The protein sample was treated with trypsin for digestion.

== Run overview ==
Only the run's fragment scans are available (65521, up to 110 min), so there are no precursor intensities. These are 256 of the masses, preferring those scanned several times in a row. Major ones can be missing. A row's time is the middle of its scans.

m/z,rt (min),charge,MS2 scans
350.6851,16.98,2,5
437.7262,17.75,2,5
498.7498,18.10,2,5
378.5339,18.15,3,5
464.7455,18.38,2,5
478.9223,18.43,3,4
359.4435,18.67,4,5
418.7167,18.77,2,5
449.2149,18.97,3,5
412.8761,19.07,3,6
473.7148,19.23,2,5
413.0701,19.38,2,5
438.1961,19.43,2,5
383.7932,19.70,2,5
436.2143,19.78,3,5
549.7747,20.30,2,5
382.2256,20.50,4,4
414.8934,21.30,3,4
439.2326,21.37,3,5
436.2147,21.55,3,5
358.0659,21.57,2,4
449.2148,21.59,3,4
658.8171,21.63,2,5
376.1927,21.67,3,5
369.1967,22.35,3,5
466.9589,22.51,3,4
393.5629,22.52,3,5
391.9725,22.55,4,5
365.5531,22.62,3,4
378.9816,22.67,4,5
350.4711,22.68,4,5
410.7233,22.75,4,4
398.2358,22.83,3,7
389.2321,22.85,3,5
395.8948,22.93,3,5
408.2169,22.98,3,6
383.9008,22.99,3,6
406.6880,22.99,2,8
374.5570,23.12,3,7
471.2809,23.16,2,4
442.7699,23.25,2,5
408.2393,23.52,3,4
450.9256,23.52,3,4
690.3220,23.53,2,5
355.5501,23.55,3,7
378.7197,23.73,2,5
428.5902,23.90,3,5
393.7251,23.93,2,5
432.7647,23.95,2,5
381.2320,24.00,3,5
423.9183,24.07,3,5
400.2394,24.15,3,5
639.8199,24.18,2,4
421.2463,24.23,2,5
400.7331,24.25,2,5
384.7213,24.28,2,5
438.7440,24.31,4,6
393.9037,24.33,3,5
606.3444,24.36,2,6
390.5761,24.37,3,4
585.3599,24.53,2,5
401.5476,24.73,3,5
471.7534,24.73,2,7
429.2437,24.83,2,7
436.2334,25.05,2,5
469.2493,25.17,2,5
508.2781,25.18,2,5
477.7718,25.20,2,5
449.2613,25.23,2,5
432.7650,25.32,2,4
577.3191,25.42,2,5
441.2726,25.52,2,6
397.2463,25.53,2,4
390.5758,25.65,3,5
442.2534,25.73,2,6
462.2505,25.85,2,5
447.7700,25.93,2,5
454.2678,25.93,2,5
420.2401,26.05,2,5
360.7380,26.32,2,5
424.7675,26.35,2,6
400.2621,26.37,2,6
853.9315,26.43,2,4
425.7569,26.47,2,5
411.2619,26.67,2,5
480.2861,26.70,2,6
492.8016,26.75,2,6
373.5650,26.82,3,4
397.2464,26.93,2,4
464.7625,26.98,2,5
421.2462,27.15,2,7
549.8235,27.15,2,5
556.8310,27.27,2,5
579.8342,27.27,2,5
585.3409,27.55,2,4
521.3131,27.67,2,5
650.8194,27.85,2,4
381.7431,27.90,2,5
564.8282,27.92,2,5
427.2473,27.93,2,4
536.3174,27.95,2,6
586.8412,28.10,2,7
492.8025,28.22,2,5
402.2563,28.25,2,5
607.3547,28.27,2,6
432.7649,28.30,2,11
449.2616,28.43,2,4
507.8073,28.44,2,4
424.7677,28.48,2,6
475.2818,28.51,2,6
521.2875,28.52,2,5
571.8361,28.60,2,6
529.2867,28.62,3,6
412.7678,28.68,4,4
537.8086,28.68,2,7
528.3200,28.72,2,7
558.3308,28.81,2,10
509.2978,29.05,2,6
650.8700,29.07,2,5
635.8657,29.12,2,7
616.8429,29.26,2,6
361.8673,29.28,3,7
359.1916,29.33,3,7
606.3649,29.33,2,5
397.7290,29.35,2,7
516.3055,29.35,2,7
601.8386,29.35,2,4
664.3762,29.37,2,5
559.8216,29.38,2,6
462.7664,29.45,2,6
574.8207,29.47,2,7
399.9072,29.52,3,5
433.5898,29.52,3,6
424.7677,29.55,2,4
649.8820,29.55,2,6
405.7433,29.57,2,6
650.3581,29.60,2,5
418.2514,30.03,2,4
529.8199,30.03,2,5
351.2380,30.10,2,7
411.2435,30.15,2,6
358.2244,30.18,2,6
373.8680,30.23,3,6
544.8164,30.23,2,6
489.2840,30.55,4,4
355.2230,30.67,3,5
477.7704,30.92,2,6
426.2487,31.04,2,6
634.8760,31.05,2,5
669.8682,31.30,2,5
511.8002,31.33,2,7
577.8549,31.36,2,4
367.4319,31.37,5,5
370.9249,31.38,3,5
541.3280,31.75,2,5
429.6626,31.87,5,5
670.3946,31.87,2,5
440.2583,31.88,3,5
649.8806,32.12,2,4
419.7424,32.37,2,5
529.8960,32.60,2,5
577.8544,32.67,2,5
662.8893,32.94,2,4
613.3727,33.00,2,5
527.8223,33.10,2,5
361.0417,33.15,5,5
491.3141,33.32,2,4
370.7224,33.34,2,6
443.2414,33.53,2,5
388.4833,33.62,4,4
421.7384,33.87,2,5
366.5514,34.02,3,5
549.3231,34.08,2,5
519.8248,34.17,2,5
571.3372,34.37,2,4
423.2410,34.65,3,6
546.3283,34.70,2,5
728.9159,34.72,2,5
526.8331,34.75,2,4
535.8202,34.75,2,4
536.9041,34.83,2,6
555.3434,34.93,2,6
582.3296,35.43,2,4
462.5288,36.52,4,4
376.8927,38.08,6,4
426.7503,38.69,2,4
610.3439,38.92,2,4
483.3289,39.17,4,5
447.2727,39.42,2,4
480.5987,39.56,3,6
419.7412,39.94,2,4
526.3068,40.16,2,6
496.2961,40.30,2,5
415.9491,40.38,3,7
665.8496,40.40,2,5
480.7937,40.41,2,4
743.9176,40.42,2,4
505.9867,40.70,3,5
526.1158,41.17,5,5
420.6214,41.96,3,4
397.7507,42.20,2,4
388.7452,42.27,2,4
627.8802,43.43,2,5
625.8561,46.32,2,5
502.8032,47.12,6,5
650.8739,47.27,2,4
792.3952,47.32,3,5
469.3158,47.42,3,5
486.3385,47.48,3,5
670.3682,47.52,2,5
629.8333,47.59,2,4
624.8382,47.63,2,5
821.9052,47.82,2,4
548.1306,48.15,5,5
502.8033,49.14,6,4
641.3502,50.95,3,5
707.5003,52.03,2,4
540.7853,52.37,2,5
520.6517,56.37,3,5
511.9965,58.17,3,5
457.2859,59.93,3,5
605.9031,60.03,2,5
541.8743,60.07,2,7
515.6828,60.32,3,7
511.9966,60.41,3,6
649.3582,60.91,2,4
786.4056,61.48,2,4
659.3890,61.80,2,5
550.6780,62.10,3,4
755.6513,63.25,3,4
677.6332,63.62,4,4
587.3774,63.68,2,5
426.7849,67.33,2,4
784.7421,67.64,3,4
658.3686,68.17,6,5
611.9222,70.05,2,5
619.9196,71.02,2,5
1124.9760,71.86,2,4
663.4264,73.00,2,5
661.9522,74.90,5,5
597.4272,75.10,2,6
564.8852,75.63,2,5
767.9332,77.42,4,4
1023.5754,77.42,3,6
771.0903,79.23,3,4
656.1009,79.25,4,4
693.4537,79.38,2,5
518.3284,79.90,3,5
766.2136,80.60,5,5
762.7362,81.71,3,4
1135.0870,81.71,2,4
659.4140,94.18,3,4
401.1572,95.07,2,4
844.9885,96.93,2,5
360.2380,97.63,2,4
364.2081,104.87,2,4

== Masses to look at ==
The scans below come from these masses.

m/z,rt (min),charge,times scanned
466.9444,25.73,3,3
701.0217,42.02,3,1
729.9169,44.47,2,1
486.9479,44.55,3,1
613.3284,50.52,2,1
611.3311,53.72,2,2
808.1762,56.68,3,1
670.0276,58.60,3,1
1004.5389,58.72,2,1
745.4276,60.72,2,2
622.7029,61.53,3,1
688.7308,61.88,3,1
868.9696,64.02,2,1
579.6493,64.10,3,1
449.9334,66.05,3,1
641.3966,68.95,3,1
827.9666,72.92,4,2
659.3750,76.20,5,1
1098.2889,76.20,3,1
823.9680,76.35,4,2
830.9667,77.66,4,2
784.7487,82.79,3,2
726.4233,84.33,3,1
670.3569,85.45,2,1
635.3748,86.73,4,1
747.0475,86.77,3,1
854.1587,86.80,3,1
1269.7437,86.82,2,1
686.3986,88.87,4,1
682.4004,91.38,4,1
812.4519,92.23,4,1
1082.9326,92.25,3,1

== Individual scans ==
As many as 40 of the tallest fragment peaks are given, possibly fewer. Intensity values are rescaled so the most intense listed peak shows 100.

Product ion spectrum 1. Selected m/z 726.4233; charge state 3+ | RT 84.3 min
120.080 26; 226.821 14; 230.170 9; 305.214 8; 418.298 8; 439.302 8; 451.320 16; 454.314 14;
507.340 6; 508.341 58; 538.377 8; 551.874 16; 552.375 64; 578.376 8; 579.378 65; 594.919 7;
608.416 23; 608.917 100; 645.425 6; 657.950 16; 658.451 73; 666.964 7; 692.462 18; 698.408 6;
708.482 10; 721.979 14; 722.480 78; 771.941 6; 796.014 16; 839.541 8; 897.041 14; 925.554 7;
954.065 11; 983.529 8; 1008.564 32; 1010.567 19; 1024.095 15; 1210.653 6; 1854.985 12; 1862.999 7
Ranked matches:
1. (tmtpro)-TK(tmtpro)ENLGSGFISLFR | strong, 90%
Annotation:
120.080  immonium F
305.214  intact tag
698.408  b8++
771.941  b9++
983.529  y9+
1210.653  y11+

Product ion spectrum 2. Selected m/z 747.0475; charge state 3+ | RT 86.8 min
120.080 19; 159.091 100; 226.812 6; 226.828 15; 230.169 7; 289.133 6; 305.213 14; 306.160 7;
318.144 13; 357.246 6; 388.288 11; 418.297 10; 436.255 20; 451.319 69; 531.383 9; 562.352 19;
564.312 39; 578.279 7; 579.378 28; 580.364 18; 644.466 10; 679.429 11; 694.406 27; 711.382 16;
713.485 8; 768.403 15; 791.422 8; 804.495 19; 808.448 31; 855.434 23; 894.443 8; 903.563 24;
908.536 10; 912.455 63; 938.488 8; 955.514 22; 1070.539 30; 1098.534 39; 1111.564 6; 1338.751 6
Ranked matches:
1. (tmtpro)-MQFGSGWWFNDQK(tmtpro) | very strong, 99%
Annotation:
120.080  immonium F
159.091  immonium W
305.213  intact tag
436.255  b1+
451.319  y1+
562.352  y2-NH3+
564.312  b2+
579.378  y2+
694.406  y3+
711.382  b3+
768.403  b4+
791.422  y4-NH3+
808.448  y4+
855.434  b5+
894.443  b6-H2O+
912.455  b6+
938.488  y5-NH3+
955.514  y5+
1070.539  a7+
1098.534  b7+

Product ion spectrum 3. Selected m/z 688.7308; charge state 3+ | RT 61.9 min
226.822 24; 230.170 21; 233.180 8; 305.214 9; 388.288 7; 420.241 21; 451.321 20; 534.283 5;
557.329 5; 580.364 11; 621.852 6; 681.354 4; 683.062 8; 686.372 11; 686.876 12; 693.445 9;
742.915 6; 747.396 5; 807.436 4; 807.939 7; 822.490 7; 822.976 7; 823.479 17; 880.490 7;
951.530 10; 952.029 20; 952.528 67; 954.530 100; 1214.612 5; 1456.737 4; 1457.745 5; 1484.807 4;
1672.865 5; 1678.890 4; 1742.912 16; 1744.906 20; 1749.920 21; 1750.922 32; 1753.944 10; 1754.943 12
Ranked matches:
1. (tmtpro)-DNFK(tmtpro)EELEK(tmtpro) | very strong, 99%
Annotation:
305.214  intact tag
420.241  b1+
451.321  y1+
534.283  b2+
557.329  b4++
580.364  y2+
621.852  b5++
681.354  b3+
683.062  precursor-NH3+++
686.372  b6++
686.876  b6++ iso1
693.445  y3+
742.915  b7++
807.436  b8++
807.939  b8++ iso1
822.490  y4+
822.976  y8++
951.530  y5+

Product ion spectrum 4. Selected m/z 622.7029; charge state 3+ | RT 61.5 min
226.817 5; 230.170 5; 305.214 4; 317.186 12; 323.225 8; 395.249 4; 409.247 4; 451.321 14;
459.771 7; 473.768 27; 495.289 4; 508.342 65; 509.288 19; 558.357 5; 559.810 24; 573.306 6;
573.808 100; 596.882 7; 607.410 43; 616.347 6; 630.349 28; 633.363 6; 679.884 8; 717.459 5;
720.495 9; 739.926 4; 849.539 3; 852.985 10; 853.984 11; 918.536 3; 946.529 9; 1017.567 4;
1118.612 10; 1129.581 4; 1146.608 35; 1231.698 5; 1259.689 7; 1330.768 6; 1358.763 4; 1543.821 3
Ranked matches:
1. (tmtpro)-RGDALEAEIVGK(tmtpro) | very strong, 99%
Annotation:
305.214  intact tag
317.186  b3++
409.247  b5++
451.321  y1+
473.768  b6++
508.342  y2+
509.288  b7++
573.808  b8++
607.410  y3+
630.349  b9++
633.363  b3+
679.884  b10++
720.495  y4+
849.539  y5+
918.536  a6+
946.529  b6+
1017.567  b7+
1118.612  a8+
1129.581  b8-NH3+
1146.608  b8+
1231.698  a9+
1259.689  b9+
1330.768  a10+
1358.763  b10+

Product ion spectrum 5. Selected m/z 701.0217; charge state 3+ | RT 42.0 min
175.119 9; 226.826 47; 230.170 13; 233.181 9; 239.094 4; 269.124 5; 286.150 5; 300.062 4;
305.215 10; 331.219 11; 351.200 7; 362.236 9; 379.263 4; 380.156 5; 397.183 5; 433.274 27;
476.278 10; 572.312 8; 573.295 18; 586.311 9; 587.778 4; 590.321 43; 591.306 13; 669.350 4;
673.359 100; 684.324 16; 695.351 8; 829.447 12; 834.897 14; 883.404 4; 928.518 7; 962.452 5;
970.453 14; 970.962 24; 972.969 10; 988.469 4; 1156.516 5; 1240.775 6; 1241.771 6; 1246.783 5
Ranked matches:
1. (tmtpro)-QPNGQVWSPQNDDRR | strong, 90%
Annotation:
175.119  y1+
269.124  int(PNG)
305.215  intact tag
331.219  y2+
397.183  int(PNGQ)
433.274  b1+
695.351  precursor-NH3+++
829.447  b5+
834.897  y14++
883.404  y7-NH3+
928.518  b6+
1156.516  y9-NH3+

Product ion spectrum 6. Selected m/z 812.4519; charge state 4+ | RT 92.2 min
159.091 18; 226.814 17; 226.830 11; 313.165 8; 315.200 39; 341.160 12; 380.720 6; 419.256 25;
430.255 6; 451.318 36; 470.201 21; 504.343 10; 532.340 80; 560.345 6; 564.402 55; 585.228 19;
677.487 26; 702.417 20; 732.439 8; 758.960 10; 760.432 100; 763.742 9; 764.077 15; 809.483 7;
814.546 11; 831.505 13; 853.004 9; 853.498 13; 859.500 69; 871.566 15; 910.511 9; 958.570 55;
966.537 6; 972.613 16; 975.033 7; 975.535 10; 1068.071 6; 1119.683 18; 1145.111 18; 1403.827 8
Ranked matches:
1. (tmtpro)-NLPMVVPGWEDSTLGNIFTGHIIK(tmtpro) | very strong, 99%
Annotation:
159.091  immonium W
341.160  int(PGW)
419.256  b1+
451.318  y1+
470.201  int(PGWE)
504.343  a2+
532.340  b2+
560.345  y7++
564.402  y2+
585.228  int(PGWED)
677.487  y3+
702.417  y10++
732.439  a4+
758.960  y11++
760.432  b4+
763.742  y18+++
764.077  y18+++ iso1
809.483  y12++
814.546  y4+
831.505  a5+
853.004  y13++
853.498  y13++ iso1
859.500  b5+
871.566  y5+
910.511  y14++
958.570  b6+
972.613  y6+
975.033  y15++
975.535  y15++ iso1
1068.071  y16++
1119.683  y7+
1145.111  y18++
1403.827  y10+

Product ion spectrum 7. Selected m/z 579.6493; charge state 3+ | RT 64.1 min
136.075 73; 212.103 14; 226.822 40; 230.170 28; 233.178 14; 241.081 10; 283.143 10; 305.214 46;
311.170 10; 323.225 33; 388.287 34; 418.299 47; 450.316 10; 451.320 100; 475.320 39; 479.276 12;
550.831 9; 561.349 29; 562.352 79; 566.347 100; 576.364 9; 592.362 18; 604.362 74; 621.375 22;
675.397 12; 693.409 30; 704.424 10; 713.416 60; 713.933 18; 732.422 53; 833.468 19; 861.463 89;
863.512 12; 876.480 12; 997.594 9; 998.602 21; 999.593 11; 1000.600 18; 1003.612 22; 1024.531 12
Ranked matches:
1. (tmtpro)-IGEQEYFDK(tmtpro) | very strong, 99%
Annotation:
136.075  immonium Y
305.214  intact tag
418.299  b1+
451.320  y1+
475.320  b2+
566.347  y2+
576.364  a3+
604.362  b3+
704.424  a4+
713.416  y3+
732.422  b4+
833.468  a5+
861.463  b5+
876.480  y4+
1024.531  b6+

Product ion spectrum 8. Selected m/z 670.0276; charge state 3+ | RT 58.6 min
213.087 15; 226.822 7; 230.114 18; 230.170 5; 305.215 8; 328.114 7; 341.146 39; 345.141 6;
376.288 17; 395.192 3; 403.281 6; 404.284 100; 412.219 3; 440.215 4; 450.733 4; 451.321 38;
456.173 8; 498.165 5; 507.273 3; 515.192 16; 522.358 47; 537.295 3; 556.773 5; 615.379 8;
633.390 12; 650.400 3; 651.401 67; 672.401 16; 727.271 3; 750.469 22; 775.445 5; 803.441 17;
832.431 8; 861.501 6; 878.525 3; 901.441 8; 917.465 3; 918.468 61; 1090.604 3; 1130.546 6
Ranked matches:
1. (tmtpro)-VPNGMDPDQVEAK(tmtpro) | very strong, 99%
Annotation:
213.087  int(DP)
305.215  intact tag
328.114  int(DPD)
341.146  int(PDQ)
376.288  a1+
404.284  b1+
440.215  int(PDQV)
451.321  y1+
456.173  int(DPDQ)
515.192  int(PNGMD)
522.358  y2+
537.295  y7-NH3++
615.379  b3+
633.390  y3-H2O+
651.401  y3+
672.401  b4+
750.469  y4+
775.445  a5+
803.441  b5+
861.501  y5-NH3+
878.525  y5+
901.441  b6-NH3+
918.468  b6+
1090.604  y7+
1130.546  b8+

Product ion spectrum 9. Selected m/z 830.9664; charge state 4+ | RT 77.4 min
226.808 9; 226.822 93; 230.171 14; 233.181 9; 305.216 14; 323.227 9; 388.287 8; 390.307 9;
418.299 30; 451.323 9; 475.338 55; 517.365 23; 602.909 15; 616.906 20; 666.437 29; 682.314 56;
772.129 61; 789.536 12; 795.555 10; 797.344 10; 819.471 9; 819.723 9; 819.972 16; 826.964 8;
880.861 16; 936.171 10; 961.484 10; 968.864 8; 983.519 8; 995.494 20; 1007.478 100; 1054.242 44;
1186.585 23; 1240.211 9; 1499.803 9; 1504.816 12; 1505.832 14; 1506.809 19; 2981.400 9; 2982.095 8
Ranked matches:
1. (tmtpro)-LVK(tmtpro)PWVGGYTGK(tmtpro)DPLDNT(fo)YTR | very weak, 20%
2. (tmtpro)-LVK(tmtpro)PWVGGYTGK(tmtpro)DPLDNTYT(fo)R | very weak, 20%
The fragments leave the site open.
Annotation for the first candidate:
305.216  intact tag
390.307  a1+
418.299  b1+
475.338  b3++
517.365  b2+
616.906  b5++
666.437  b6++
682.314  y5+
772.129  b13+++
797.344  y6+
995.494  y15++
1007.478  y8+
1186.585  y18++

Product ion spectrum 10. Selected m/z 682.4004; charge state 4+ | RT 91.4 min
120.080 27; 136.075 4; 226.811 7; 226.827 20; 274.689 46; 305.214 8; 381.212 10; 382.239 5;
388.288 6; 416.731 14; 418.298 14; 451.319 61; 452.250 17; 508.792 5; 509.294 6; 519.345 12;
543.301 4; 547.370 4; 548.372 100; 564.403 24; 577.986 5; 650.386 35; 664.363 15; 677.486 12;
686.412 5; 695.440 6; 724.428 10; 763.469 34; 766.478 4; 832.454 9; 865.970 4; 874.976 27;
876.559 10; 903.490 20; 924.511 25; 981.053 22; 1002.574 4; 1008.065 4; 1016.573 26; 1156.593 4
Ranked matches:
1. (tmtpro)-LTMLLTGTDNIRDVIAFPK(tmtpro) | very strong, 99%
Annotation:
120.080  immonium F
274.689  y2++
305.214  intact tag
418.298  b1+
451.319  y1+
519.345  b2+
548.372  y2+
650.386  b3+
695.440  y3+
763.469  b4+
766.478  y4+
865.970  b13-H2O++
874.976  b13++
876.559  b5+
924.511  b14++
981.053  b15++
1008.065  b16-NH3++
1016.573  b16++

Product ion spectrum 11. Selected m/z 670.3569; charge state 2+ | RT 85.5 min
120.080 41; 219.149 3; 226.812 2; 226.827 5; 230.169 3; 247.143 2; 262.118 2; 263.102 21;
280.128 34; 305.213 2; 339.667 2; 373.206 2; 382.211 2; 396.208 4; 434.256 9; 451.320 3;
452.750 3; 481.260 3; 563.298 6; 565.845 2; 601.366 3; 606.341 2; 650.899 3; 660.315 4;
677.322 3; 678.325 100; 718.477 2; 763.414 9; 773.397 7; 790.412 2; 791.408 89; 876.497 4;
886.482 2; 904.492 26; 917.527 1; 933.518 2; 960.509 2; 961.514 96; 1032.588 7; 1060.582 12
Ranked matches:
1. (tmtpro)-EEDILGVFN | very strong, 99%
Annotation:
120.080  immonium F
219.149  int(VF-CO)
247.143  int(VF)
262.118  y2-H2O+
263.102  y2-NH3+
280.128  y2+
305.213  intact tag
434.256  b1+
563.298  b2+
660.315  b3-H2O+
678.325  b3+
763.414  a4+
773.397  b4-H2O+
791.408  b4+
876.497  a5+
886.482  b5-H2O+
904.492  b5+
933.518  a6+
961.514  b6+
1032.588  a7+
1060.582  b7+

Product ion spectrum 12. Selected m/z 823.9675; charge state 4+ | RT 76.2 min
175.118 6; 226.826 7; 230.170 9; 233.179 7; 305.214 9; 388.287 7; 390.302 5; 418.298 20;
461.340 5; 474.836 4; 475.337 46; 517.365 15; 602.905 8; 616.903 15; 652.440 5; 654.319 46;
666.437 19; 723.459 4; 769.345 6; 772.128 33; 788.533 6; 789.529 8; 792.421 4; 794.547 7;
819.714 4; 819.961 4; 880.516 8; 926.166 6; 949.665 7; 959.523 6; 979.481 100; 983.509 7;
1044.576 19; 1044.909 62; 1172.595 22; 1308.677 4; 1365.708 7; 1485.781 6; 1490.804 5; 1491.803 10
Ranked matches:
1. (tmtpro)-LVK(tmtpro)PWVGGYTGK(tmtpro)DPLDNTYTR | very strong, 99%
Annotation:
175.118  y1+
305.214  intact tag
390.302  a1+
418.298  b1+
475.337  b3++
517.365  b2+
616.903  b5++
654.319  y5+
666.437  b6++
723.459  b8++
769.345  y6+
772.128  b13+++
792.421  y11++
819.714  precursor-NH3++++
819.961  precursor-NH3++++ iso1
880.516  b16+++
926.166  y19+++
949.665  b3+
979.481  y8+
1172.595  y18++

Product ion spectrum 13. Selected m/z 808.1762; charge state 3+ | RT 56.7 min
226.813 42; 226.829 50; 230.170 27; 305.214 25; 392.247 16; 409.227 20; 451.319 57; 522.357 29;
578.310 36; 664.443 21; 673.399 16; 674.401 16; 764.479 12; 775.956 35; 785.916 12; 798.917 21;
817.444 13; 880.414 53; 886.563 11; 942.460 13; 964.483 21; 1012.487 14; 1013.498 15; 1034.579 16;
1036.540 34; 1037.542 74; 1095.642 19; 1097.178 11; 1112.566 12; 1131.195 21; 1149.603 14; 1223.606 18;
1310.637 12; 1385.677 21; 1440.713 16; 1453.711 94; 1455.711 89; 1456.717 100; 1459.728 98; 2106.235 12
Ranked matches:
1. (tmtpro)-K(tmtpro)TGK(tmtpro)PSFIEAK(tmtpro) | strong, 90%
Annotation:
305.214  intact tag
451.319  y1+
522.357  y2+
664.443  b4++
764.479  y4+
886.563  b8++
1095.642  y7+
Likely interfering peptide: (tmtpro)-SADFSEAVQTVR (2+), giving b3+ 578.310, y6+ 673.399, b7+ 1012.487, y9+ 1036.540

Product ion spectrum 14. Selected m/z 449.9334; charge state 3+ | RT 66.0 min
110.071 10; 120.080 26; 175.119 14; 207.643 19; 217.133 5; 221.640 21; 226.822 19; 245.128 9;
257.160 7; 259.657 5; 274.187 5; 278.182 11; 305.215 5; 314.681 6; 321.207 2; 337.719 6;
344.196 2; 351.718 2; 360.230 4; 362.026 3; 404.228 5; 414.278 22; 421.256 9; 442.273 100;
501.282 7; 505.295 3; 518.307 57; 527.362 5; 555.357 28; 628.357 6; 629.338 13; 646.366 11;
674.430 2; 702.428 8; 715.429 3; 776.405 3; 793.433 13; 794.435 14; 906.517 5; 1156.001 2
Ranked matches:
1. (tmtpro)-HLFQPFVR | very strong, 99%
Annotation:
110.071  immonium H
120.080  immonium F
175.119  y1+
217.133  int(PF-CO)
221.640  b1++
245.128  int(PF)
257.160  y2-NH3+
259.657  y4++
274.187  y2+
278.182  b2++
305.215  intact tag
344.196  int(PFV)
351.718  b3++
404.228  y3-NH3+
414.278  a1+
421.256  y3+
442.273  b1+
501.282  y4-NH3+
518.307  y4+
527.362  a2+
555.357  b2+
629.338  y5-NH3+
646.366  y5+
674.430  a3+
702.428  b3+
776.405  y6-NH3+
793.433  y6+
906.517  y7+

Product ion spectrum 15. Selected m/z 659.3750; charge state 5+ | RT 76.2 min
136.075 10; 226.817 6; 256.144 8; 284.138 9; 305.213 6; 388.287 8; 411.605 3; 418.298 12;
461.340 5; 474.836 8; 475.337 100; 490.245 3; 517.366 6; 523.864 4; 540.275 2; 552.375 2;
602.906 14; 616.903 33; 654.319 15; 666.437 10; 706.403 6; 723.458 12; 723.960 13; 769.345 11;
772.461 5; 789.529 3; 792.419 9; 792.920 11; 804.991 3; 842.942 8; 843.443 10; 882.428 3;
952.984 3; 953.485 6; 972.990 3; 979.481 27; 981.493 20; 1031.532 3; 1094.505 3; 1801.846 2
Same neutral mass as scan 12, at another charge and at about the same time. Recurring here: scan 12's b3++, b5++, b6++, b8++, y5+, y6+, y8+ and y11++.
Ranked matches:
1. (tmtpro)-LVK(tmtpro)PWVGGYTGK(tmtpro)DPLDNTYTR | very strong, 99%
Annotation:
136.075  immonium Y
256.144  int(PW-CO)
284.138  int(PW)
305.213  intact tag
418.298  b1+
475.337  b3++
490.245  y8++
517.366  b2+
523.864  b4++
540.275  y4+
616.903  b5++
654.319  y5+
666.437  b6++
706.403  int(TGK(tmtpro)D)
723.458  b8++
723.960  b8++ iso1
769.345  y6+
792.419  y11++
792.920  y11++ iso1
804.991  b9++
842.942  y12++
843.443  y12++ iso1
882.428  y7+
952.984  y14++
953.485  y14++ iso1
972.990  y15-NH3++
979.481  y8+
981.493  y15++
1094.505  y9+

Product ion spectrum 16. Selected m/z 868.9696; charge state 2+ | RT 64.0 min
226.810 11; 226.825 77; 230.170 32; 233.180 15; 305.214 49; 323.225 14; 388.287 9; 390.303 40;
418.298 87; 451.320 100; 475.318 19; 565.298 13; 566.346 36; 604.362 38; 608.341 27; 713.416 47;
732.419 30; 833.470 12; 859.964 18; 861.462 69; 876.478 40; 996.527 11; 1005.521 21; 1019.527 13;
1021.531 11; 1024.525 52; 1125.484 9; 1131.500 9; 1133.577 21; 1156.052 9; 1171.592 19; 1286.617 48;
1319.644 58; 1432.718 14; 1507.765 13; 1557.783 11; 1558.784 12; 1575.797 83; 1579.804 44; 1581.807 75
Same neutral mass as scan 7, in a different charge state and at about the same time. The peaks in common include scan 7's b3+, b4+, b5+, b6+, y1+, y2+, y3+ and y4+.
Ranked matches:
1. (tmtpro)-IGEQEYFDK(tmtpro) | very strong, 99%
Annotation:
305.214  intact tag
390.303  a1+
418.298  b1+
451.320  y1+
475.318  b2+
566.346  y2+
604.362  b3+
713.416  y3+
732.419  b4+
833.470  a5+
859.964  precursor-H2O++
861.462  b5+
876.478  y4+
996.527  a6+
1005.521  y5+
1024.525  b6+
1133.577  y6+
1171.592  b7+
1286.617  b8+
1319.644  y8+

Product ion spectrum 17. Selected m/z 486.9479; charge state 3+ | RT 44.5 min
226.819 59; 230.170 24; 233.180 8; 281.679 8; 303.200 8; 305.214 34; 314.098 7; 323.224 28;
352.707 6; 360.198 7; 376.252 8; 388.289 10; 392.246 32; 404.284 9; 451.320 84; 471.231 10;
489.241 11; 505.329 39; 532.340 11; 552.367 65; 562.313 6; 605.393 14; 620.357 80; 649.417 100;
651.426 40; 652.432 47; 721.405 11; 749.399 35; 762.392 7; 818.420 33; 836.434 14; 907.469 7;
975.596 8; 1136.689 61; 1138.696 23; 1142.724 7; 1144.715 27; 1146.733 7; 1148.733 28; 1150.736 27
Ranked matches:
1. (tmtpro)-SLDESATK(tmtpro) | very strong, 99%
Annotation:
303.200  y3-H2O++
305.214  intact tag
392.246  b1+
451.320  y1+
505.329  b2+
552.367  y2+
605.393  y3-H2O+
620.357  b3+
721.405  a4+
749.399  b4+
818.420  b5-H2O+
836.434  b5+
907.469  b6+

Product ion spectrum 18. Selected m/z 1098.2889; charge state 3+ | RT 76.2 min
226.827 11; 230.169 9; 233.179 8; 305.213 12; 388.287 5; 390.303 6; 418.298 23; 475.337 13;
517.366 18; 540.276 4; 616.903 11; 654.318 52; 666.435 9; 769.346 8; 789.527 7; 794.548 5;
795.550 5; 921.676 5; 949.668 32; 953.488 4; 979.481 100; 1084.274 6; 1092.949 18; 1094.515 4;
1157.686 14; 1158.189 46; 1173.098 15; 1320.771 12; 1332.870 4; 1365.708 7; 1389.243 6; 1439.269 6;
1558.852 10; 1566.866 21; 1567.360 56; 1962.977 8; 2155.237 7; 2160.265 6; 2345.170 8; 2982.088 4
The same neutral mass as scan 12, in a different charge state and at about the same time. Recurring here: that scan's b2+, b3+, b3++, b5++, b6++, y5+, y6+ and y8+.
Ranked matches:
1. (tmtpro)-LVK(tmtpro)PWVGGYTGK(tmtpro)DPLDNTYTR | very strong, 99%
Annotation:
305.213  intact tag
390.303  a1+
418.298  b1+
475.337  b3++
517.366  b2+
540.276  y4+
616.903  b5++
654.318  y5+
666.435  b6++
769.346  y6+
921.676  a3+
949.668  b3+
979.481  y8+
1094.515  y9+
1157.686  b13++

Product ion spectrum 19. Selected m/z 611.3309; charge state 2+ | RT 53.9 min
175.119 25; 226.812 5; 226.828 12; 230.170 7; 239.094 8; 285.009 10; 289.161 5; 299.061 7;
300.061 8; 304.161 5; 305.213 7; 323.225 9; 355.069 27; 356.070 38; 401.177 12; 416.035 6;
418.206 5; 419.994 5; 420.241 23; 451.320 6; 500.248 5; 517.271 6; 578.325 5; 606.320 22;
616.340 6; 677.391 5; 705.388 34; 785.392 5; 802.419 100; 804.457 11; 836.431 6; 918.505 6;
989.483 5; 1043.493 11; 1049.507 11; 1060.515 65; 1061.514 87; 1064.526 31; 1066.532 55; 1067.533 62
Ranked matches:
1. (tmtpro)-DWVVNER | very strong, 99%
Annotation:
175.119  y1+
304.161  y2+
305.213  intact tag
401.177  y3-NH3+
418.206  y3+
420.241  b1+
500.248  y4-NH3+
517.271  y4+
578.325  a2+
606.320  b2+
616.340  y5+
677.391  a3+
705.388  b3+
785.392  y6-NH3+
802.419  y6+
804.457  b4+
918.505  b5+

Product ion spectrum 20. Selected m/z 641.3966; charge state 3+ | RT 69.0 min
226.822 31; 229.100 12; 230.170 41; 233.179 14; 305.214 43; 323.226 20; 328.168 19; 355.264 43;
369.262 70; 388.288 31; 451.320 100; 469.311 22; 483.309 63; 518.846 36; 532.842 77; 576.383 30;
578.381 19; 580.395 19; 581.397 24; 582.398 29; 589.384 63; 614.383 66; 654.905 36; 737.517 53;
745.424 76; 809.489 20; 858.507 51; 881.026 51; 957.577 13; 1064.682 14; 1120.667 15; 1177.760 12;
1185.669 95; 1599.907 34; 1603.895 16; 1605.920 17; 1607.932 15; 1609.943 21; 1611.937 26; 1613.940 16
Ranked matches:
1. (tmtpro)-K(tmtpro)PMVIMYK(tmtpro) | very strong, 99%
Annotation:
229.100  int(PM)
305.214  intact tag
328.168  int(PMV)
369.262  b1++
451.320  y1+
483.309  b3++
532.842  b4++
589.384  b5++
614.383  y2+
654.905  b6++
737.517  b1+
745.424  y3+
858.507  y4+
957.577  y5+
1064.682  b4+
1177.760  b5+
1185.669  y7+

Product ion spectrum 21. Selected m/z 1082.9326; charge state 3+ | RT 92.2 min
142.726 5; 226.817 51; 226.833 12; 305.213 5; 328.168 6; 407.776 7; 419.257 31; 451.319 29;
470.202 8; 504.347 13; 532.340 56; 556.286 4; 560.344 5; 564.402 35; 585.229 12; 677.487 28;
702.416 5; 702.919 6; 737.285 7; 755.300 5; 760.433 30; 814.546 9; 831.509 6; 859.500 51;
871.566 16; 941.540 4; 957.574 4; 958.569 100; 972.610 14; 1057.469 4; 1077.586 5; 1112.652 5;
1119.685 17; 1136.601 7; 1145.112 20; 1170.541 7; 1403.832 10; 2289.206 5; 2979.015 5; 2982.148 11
The same neutral mass as scan 6, at another charge and at about the same time. Recurring here: scan 6's y4+, y5+, y6+, y7+, y7++, y10+, y10++ and y18++.
Ranked matches:
1. (tmtpro)-NLPMVVPGWEDSTLGNIFTGHIIK(tmtpro) | very strong, 99%
Annotation:
305.213  intact tag
328.168  int(PMV)
407.776  y4++
419.257  b1+
451.319  y1+
470.202  int(PGWE)
504.347  a2+
532.340  b2+
560.344  y7++
564.402  y2+
585.229  int(PGWED)
677.487  y3+
702.416  y10++
702.919  y10++ iso1
760.433  b4+
814.546  y4+
831.509  a5+
859.500  b5+
871.566  y5+
941.540  b6-NH3+
958.569  b6+
972.610  y6+
1112.652  b8+
1119.685  y7+
1136.601  y18-NH3++
1145.112  y18++
1403.832  y10+
2289.206  y18+

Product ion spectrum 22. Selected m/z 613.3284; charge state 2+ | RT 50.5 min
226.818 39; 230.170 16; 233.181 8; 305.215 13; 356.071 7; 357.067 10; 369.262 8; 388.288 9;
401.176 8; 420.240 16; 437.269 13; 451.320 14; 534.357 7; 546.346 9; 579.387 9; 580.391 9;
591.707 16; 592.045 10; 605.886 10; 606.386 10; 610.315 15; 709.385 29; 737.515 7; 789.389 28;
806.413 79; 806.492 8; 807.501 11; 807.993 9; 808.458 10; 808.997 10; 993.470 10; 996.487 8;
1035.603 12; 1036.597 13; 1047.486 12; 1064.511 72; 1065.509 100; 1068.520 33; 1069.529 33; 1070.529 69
Against scan 19, this peptide measures about 3.99 Da heavier. Recurring here: scan 19's b1+. Shifted by that mass: that scan's b2+ to 610.315, b3+ to 709.385, b4+ to 808.458, y6+ to 806.413.
Ranked matches:
1. (tmtpro)-DW(kyn)VVNER | strong, 90%
Annotation:
305.215  intact tag
401.176  y3-NH3+
420.240  b1+
610.315  b2+
709.385  b3+
789.389  y6-NH3+
806.413  y6+
808.458  b4+

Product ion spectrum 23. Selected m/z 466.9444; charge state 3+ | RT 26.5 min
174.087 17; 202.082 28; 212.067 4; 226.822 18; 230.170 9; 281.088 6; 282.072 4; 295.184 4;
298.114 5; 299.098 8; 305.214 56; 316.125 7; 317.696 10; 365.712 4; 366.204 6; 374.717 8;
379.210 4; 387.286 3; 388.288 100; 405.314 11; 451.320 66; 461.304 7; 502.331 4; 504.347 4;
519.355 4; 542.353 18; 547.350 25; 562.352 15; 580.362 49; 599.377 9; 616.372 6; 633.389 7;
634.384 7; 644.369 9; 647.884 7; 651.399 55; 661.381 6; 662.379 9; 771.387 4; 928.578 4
Ranked matches:
1. NSNK(tmtpro)AEK(tmtpro) | very strong, 99%
Annotation:
174.087  a2+
202.082  b2+
298.114  b3-H2O+
299.098  b3-NH3+
305.214  intact tag
316.125  b3+
365.712  b4-H2O++
366.204  b4-NH3++
374.717  b4++
451.320  y1+
504.347  int(K(tmtpro)A)
519.355  int(NK(tmtpro)-CO)
542.353  y4++
547.350  int(NK(tmtpro))
562.352  y2-H2O+
580.362  y2+
599.377  y5++
616.372  int(SNK(tmtpro)-H2O)
633.389  y3-H2O+
634.384  int(SNK(tmtpro))
651.399  y3+

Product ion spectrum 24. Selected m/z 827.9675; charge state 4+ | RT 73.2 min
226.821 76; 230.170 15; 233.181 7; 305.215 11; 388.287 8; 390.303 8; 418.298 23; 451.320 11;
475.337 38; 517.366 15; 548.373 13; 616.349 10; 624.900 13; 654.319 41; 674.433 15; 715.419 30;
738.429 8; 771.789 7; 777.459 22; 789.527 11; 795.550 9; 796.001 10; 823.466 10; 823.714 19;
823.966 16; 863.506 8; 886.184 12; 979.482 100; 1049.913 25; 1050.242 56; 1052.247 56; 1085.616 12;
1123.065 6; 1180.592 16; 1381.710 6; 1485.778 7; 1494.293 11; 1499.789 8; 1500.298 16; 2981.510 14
Ranked matches:
1. (tmtpro)-LVK(tmtpro)PW(ox)VGGYTGK(tmtpro)DPLDNTYTR | very weak, 35%
Annotation:
305.215  intact tag
390.303  a1+
418.298  b1+
475.337  b3++
517.366  b2+
624.900  b5++
654.319  y5+
674.433  b6++
777.459  b13+++
823.466  precursor-H2O++++
823.714  precursor-NH3++++
823.966  precursor-NH3++++ iso1
863.506  b10++
979.482  y8+
1123.065  y17-H2O++
1180.592  y18++

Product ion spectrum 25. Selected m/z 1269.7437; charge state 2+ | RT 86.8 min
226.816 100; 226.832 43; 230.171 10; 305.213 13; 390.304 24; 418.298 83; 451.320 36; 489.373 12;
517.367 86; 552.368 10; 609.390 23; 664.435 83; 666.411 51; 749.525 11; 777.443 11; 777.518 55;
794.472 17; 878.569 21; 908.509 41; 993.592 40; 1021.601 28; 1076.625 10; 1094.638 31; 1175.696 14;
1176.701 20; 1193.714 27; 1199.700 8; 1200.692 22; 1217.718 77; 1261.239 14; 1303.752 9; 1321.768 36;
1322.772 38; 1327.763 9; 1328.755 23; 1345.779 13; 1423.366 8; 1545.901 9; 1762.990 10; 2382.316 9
Ranked matches:
1. (tmtpro)-LVFITDTVQPVINQGGTK(tmtpro) | very strong, 99%
Annotation:
305.213  intact tag
390.304  a1+
418.298  b1+
451.320  y1+
489.373  a2+
517.367  b2+
552.368  y2+
609.390  y3+
664.435  b3+
666.411  y4+
749.525  a4+
777.443  y5-NH3+
777.518  b4+
794.472  y5+
878.569  b5+
908.509  y6+
993.592  b6+
1021.601  y7+
1076.625  b7-H2O+
1094.638  b7+
1175.696  b8-H2O+
1176.701  b8-H2O+ iso1
1193.714  b8+
1199.700  y9-H2O+
1200.692  y9-NH3+
1217.718  y9+
1261.239  precursor-NH3++
1303.752  b9-H2O+
1321.768  b9+
1322.772  b9+ iso1
1327.763  y10-H2O+
1328.755  y10-NH3+
1345.779  y10+
1545.901  y12+

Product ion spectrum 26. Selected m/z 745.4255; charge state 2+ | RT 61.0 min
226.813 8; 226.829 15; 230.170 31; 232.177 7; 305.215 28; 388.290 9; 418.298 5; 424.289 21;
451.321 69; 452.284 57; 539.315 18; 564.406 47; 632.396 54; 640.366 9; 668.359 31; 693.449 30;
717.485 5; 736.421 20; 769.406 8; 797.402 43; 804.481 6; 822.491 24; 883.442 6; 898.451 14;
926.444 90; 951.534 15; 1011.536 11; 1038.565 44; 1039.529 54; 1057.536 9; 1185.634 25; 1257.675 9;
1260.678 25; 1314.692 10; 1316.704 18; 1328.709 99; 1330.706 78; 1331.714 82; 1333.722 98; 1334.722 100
Ranked matches:
1. (tmtpro)-FSEEELK(tmtpro) | very strong, 99%
Annotation:
305.215  intact tag
424.289  a1+
451.321  y1+
452.284  b1+
539.315  b2+
564.406  y2+
640.366  a3+
668.359  b3+
693.449  y3+
736.421  precursor-H2O++
769.406  a4+
797.402  b4+
804.481  y4-H2O+
822.491  y4+
898.451  a5+
926.444  b5+
951.534  y5+
1011.536  a6+
1038.565  y6+
1039.529  b6+

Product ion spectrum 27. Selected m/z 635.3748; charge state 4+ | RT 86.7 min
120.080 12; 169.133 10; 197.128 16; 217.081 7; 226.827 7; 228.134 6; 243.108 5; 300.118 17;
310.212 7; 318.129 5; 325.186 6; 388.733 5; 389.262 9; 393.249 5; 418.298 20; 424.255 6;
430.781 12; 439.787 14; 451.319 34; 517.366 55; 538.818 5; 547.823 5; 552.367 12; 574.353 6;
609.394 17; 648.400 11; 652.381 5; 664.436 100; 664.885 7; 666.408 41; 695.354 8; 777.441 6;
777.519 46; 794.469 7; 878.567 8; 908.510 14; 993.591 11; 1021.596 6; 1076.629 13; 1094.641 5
Same neutral mass as scan 25, in a different charge state and at about the same time. Recurring here: scan 25's b7+, y1+, y2+, y3+, y4+, y5+, y6+ and y7+.
Ranked matches:
1. (tmtpro)-LVFITDTVQPVINQGGTK(tmtpro) | very strong, 99%
Annotation:
120.080  immonium F
169.133  int(PV-CO)
197.128  int(PV)
217.081  int(TD)
228.134  int(VQ)
243.108  int(NQ)
300.118  int(TDT-H2O)
310.212  int(PVI)
318.129  int(TDT)
325.186  int(VQP)
388.733  y5-H2O++
418.298  b1+
424.255  int(VQPV)
451.319  y1+
517.366  b2+
552.367  y2+
609.394  y3+
648.400  y4-H2O+
664.436  b3+
666.408  y4+
777.441  y5-NH3+
777.519  b4+
794.469  y5+
878.567  b5+
908.510  y6+
993.591  b6+
1021.596  y7+
1076.629  b7-H2O+
1094.641  b7+

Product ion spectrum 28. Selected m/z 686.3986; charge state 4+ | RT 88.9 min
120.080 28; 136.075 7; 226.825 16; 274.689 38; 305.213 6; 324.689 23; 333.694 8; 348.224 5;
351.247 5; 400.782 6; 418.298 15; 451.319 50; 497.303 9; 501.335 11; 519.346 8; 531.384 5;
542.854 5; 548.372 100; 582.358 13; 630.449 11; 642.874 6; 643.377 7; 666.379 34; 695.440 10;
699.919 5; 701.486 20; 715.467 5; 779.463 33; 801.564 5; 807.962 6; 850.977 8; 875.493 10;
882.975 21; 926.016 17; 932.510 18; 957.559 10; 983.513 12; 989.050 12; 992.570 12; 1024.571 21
Against scan 10, this peptide measures about 15.99 Da heavier. The peaks in common include that scan's b1+, b2+, y1+, y2+, y2++ and y3+. Moved by the same mass, divided by the ion's charge: that scan's b3+ to 666.379, b4+ to 779.463, b13++ to 882.975, b14++ to 932.510, b15++ to 989.050.
Ranked matches:
1. (tmtpro)-LTM(ox)LLTGTDNIRDVIAFPK(tmtpro) | very strong, 99%
Annotation:
120.080  immonium F
274.689  y2++
305.213  intact tag
348.224  y3++
418.298  b1+
451.319  y1+
501.335  b2-H2O+
519.346  b2+
548.372  y2+
666.379  b3+
695.440  y3+
715.467  b4-CH4SO+
779.463  b4+
875.493  y13++
882.975  b13++
926.016  y14++
932.510  b14++
989.050  b15++
1024.571  b16++

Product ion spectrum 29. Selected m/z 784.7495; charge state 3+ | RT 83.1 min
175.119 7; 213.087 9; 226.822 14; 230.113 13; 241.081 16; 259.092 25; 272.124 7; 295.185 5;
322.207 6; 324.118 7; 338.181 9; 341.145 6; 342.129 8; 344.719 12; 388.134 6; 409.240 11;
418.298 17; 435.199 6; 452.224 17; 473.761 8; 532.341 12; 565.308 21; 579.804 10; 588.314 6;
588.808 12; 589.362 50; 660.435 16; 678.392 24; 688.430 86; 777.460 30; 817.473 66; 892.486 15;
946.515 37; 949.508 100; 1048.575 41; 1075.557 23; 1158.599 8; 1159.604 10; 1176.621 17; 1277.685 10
Ranked matches:
1. (tmtpro)-LNGVEEETQVGDVLLNYR | very strong, 99%
Annotation:
175.119  y1+
230.113  int(TQ)
241.081  int(EE-H2O)
259.092  int(EE)
272.124  int(VGD)
338.181  y2+
388.134  int(EEE)
418.298  b1+
435.199  y3-NH3+
452.224  y3+
532.341  b2+
565.308  y4+
589.362  b3+
660.435  a4+
678.392  y5+
688.430  b4+
777.460  y6+
817.473  b5+
892.486  y7+
946.515  b6+
949.508  y8+
1048.575  y9+
1075.557  b7+
1158.599  b8-H2O+
1159.604  y10-NH3+
1176.621  precursor++
1277.685  y11+

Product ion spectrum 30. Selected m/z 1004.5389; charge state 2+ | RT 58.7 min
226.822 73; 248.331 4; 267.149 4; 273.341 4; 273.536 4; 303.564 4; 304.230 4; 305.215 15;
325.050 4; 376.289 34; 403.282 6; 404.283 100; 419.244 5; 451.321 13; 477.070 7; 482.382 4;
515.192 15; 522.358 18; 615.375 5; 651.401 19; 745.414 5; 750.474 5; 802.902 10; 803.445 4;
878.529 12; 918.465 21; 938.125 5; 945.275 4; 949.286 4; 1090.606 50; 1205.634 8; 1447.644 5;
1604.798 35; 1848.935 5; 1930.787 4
The same neutral mass as scan 8, at another charge and at about the same time. Shared peaks include scan 8's b5+, b6+, y1+, y2+, y3+, y4+, y5+ and y7+.
Ranked matches:
1. (tmtpro)-VPNGMDPDQVEAK(tmtpro) | very strong, 99%
Annotation:
305.215  intact tag
376.289  a1+
404.283  b1+
451.321  y1+
515.192  int(PNGMD)
522.358  y2+
615.375  b3+
651.401  y3+
750.474  y4+
802.902  y12++
803.445  b5+
878.529  y5+
918.465  b6+
1090.606  y7+
1205.634  y8+
1604.798  y12+

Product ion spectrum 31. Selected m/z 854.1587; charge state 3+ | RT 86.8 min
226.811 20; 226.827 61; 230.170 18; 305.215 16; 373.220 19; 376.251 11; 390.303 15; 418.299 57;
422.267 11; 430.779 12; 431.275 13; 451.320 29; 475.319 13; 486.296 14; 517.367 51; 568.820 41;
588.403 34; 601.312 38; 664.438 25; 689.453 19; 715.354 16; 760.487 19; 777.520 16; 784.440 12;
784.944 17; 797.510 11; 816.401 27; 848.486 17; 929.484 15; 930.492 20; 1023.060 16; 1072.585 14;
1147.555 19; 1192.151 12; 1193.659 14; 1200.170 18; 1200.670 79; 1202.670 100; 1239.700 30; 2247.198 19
Ranked matches: no confident match

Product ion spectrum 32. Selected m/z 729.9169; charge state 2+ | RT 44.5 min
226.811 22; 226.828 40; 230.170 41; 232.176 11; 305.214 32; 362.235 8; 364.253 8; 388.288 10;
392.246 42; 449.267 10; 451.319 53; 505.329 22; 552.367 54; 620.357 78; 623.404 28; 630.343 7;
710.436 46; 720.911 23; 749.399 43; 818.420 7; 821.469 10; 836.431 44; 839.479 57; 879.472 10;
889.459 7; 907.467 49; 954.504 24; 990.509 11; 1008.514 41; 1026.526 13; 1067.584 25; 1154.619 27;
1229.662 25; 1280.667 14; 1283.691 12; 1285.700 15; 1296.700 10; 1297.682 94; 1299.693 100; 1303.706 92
The same neutral mass as scan 17, at another charge and at about the same time. Shared peaks include scan 17's b1+, b2+, b3+, b4+, b5+, b6+, y1+ and y2+.
Ranked matches:
1. (tmtpro)-SLDESATK(tmtpro) | very strong, 99%
Annotation:
305.214  intact tag
364.253  a1+
392.246  b1+
451.319  y1+
505.329  b2+
552.367  y2+
620.357  b3+
623.404  y3+
710.436  y4+
720.911  precursor-H2O++
749.399  b4+
818.420  b5-H2O+
821.469  y5-H2O+
836.431  b5+
839.479  y5+
879.472  a6+
889.459  b6-H2O+
907.467  b6+
954.504  y6+
990.509  b7-H2O+
1008.514  b7+
1067.584  y7+

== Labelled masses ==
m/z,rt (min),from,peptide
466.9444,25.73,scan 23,NSNK(tmtpro)AEK(tmtpro)
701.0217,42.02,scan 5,(tmtpro)-QPNGQVWSPQNDDRR
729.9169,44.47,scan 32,(tmtpro)-SLDESATK(tmtpro)
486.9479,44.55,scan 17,(tmtpro)-SLDESATK(tmtpro)
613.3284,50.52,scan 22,(tmtpro)-DW(kyn)VVNER
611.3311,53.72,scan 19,(tmtpro)-DWVVNER
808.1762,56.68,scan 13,(tmtpro)-K(tmtpro)TGK(tmtpro)PSFIEAK(tmtpro)
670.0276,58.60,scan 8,(tmtpro)-VPNGMDPDQVEAK(tmtpro)
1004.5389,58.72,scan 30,(tmtpro)-VPNGMDPDQVEAK(tmtpro)
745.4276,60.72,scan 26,(tmtpro)-FSEEELK(tmtpro)
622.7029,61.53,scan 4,(tmtpro)-RGDALEAEIVGK(tmtpro)
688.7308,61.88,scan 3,(tmtpro)-DNFK(tmtpro)EELEK(tmtpro)
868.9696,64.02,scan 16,(tmtpro)-IGEQEYFDK(tmtpro)
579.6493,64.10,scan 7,(tmtpro)-IGEQEYFDK(tmtpro)
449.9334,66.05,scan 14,(tmtpro)-HLFQPFVR
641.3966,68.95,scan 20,(tmtpro)-K(tmtpro)PMVIMYK(tmtpro)
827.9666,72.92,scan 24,(tmtpro)-LVK(tmtpro)PW(ox)VGGYTGK(tmtpro)DPLDNTYTR (only a guess)
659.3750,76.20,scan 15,(tmtpro)-LVK(tmtpro)PWVGGYTGK(tmtpro)DPLDNTYTR
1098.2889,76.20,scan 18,(tmtpro)-LVK(tmtpro)PWVGGYTGK(tmtpro)DPLDNTYTR
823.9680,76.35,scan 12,(tmtpro)-LVK(tmtpro)PWVGGYTGK(tmtpro)DPLDNTYTR
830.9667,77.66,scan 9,(tmtpro)-LVK(tmtpro)PWVGGYTGK(tmtpro)DPLDNT(fo)YTR (only a guess)
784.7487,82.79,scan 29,(tmtpro)-LNGVEEETQVGDVLLNYR
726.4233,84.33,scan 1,(tmtpro)-TK(tmtpro)ENLGSGFISLFR
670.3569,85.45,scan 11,(tmtpro)-EEDILGVFN
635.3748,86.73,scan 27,(tmtpro)-LVFITDTVQPVINQGGTK(tmtpro)
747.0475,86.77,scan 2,(tmtpro)-MQFGSGWWFNDQK(tmtpro)
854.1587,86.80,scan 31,unknown
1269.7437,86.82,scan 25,(tmtpro)-LVFITDTVQPVINQGGTK(tmtpro)
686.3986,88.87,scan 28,(tmtpro)-LTM(ox)LLTGTDNIRDVIAFPK(tmtpro)
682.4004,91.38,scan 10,(tmtpro)-LTMLLTGTDNIRDVIAFPK(tmtpro)
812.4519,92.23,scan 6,(tmtpro)-NLPMVVPGWEDSTLGNIFTGHIIK(tmtpro)
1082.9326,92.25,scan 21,(tmtpro)-NLPMVVPGWEDSTLGNIFTGHIIK(tmtpro)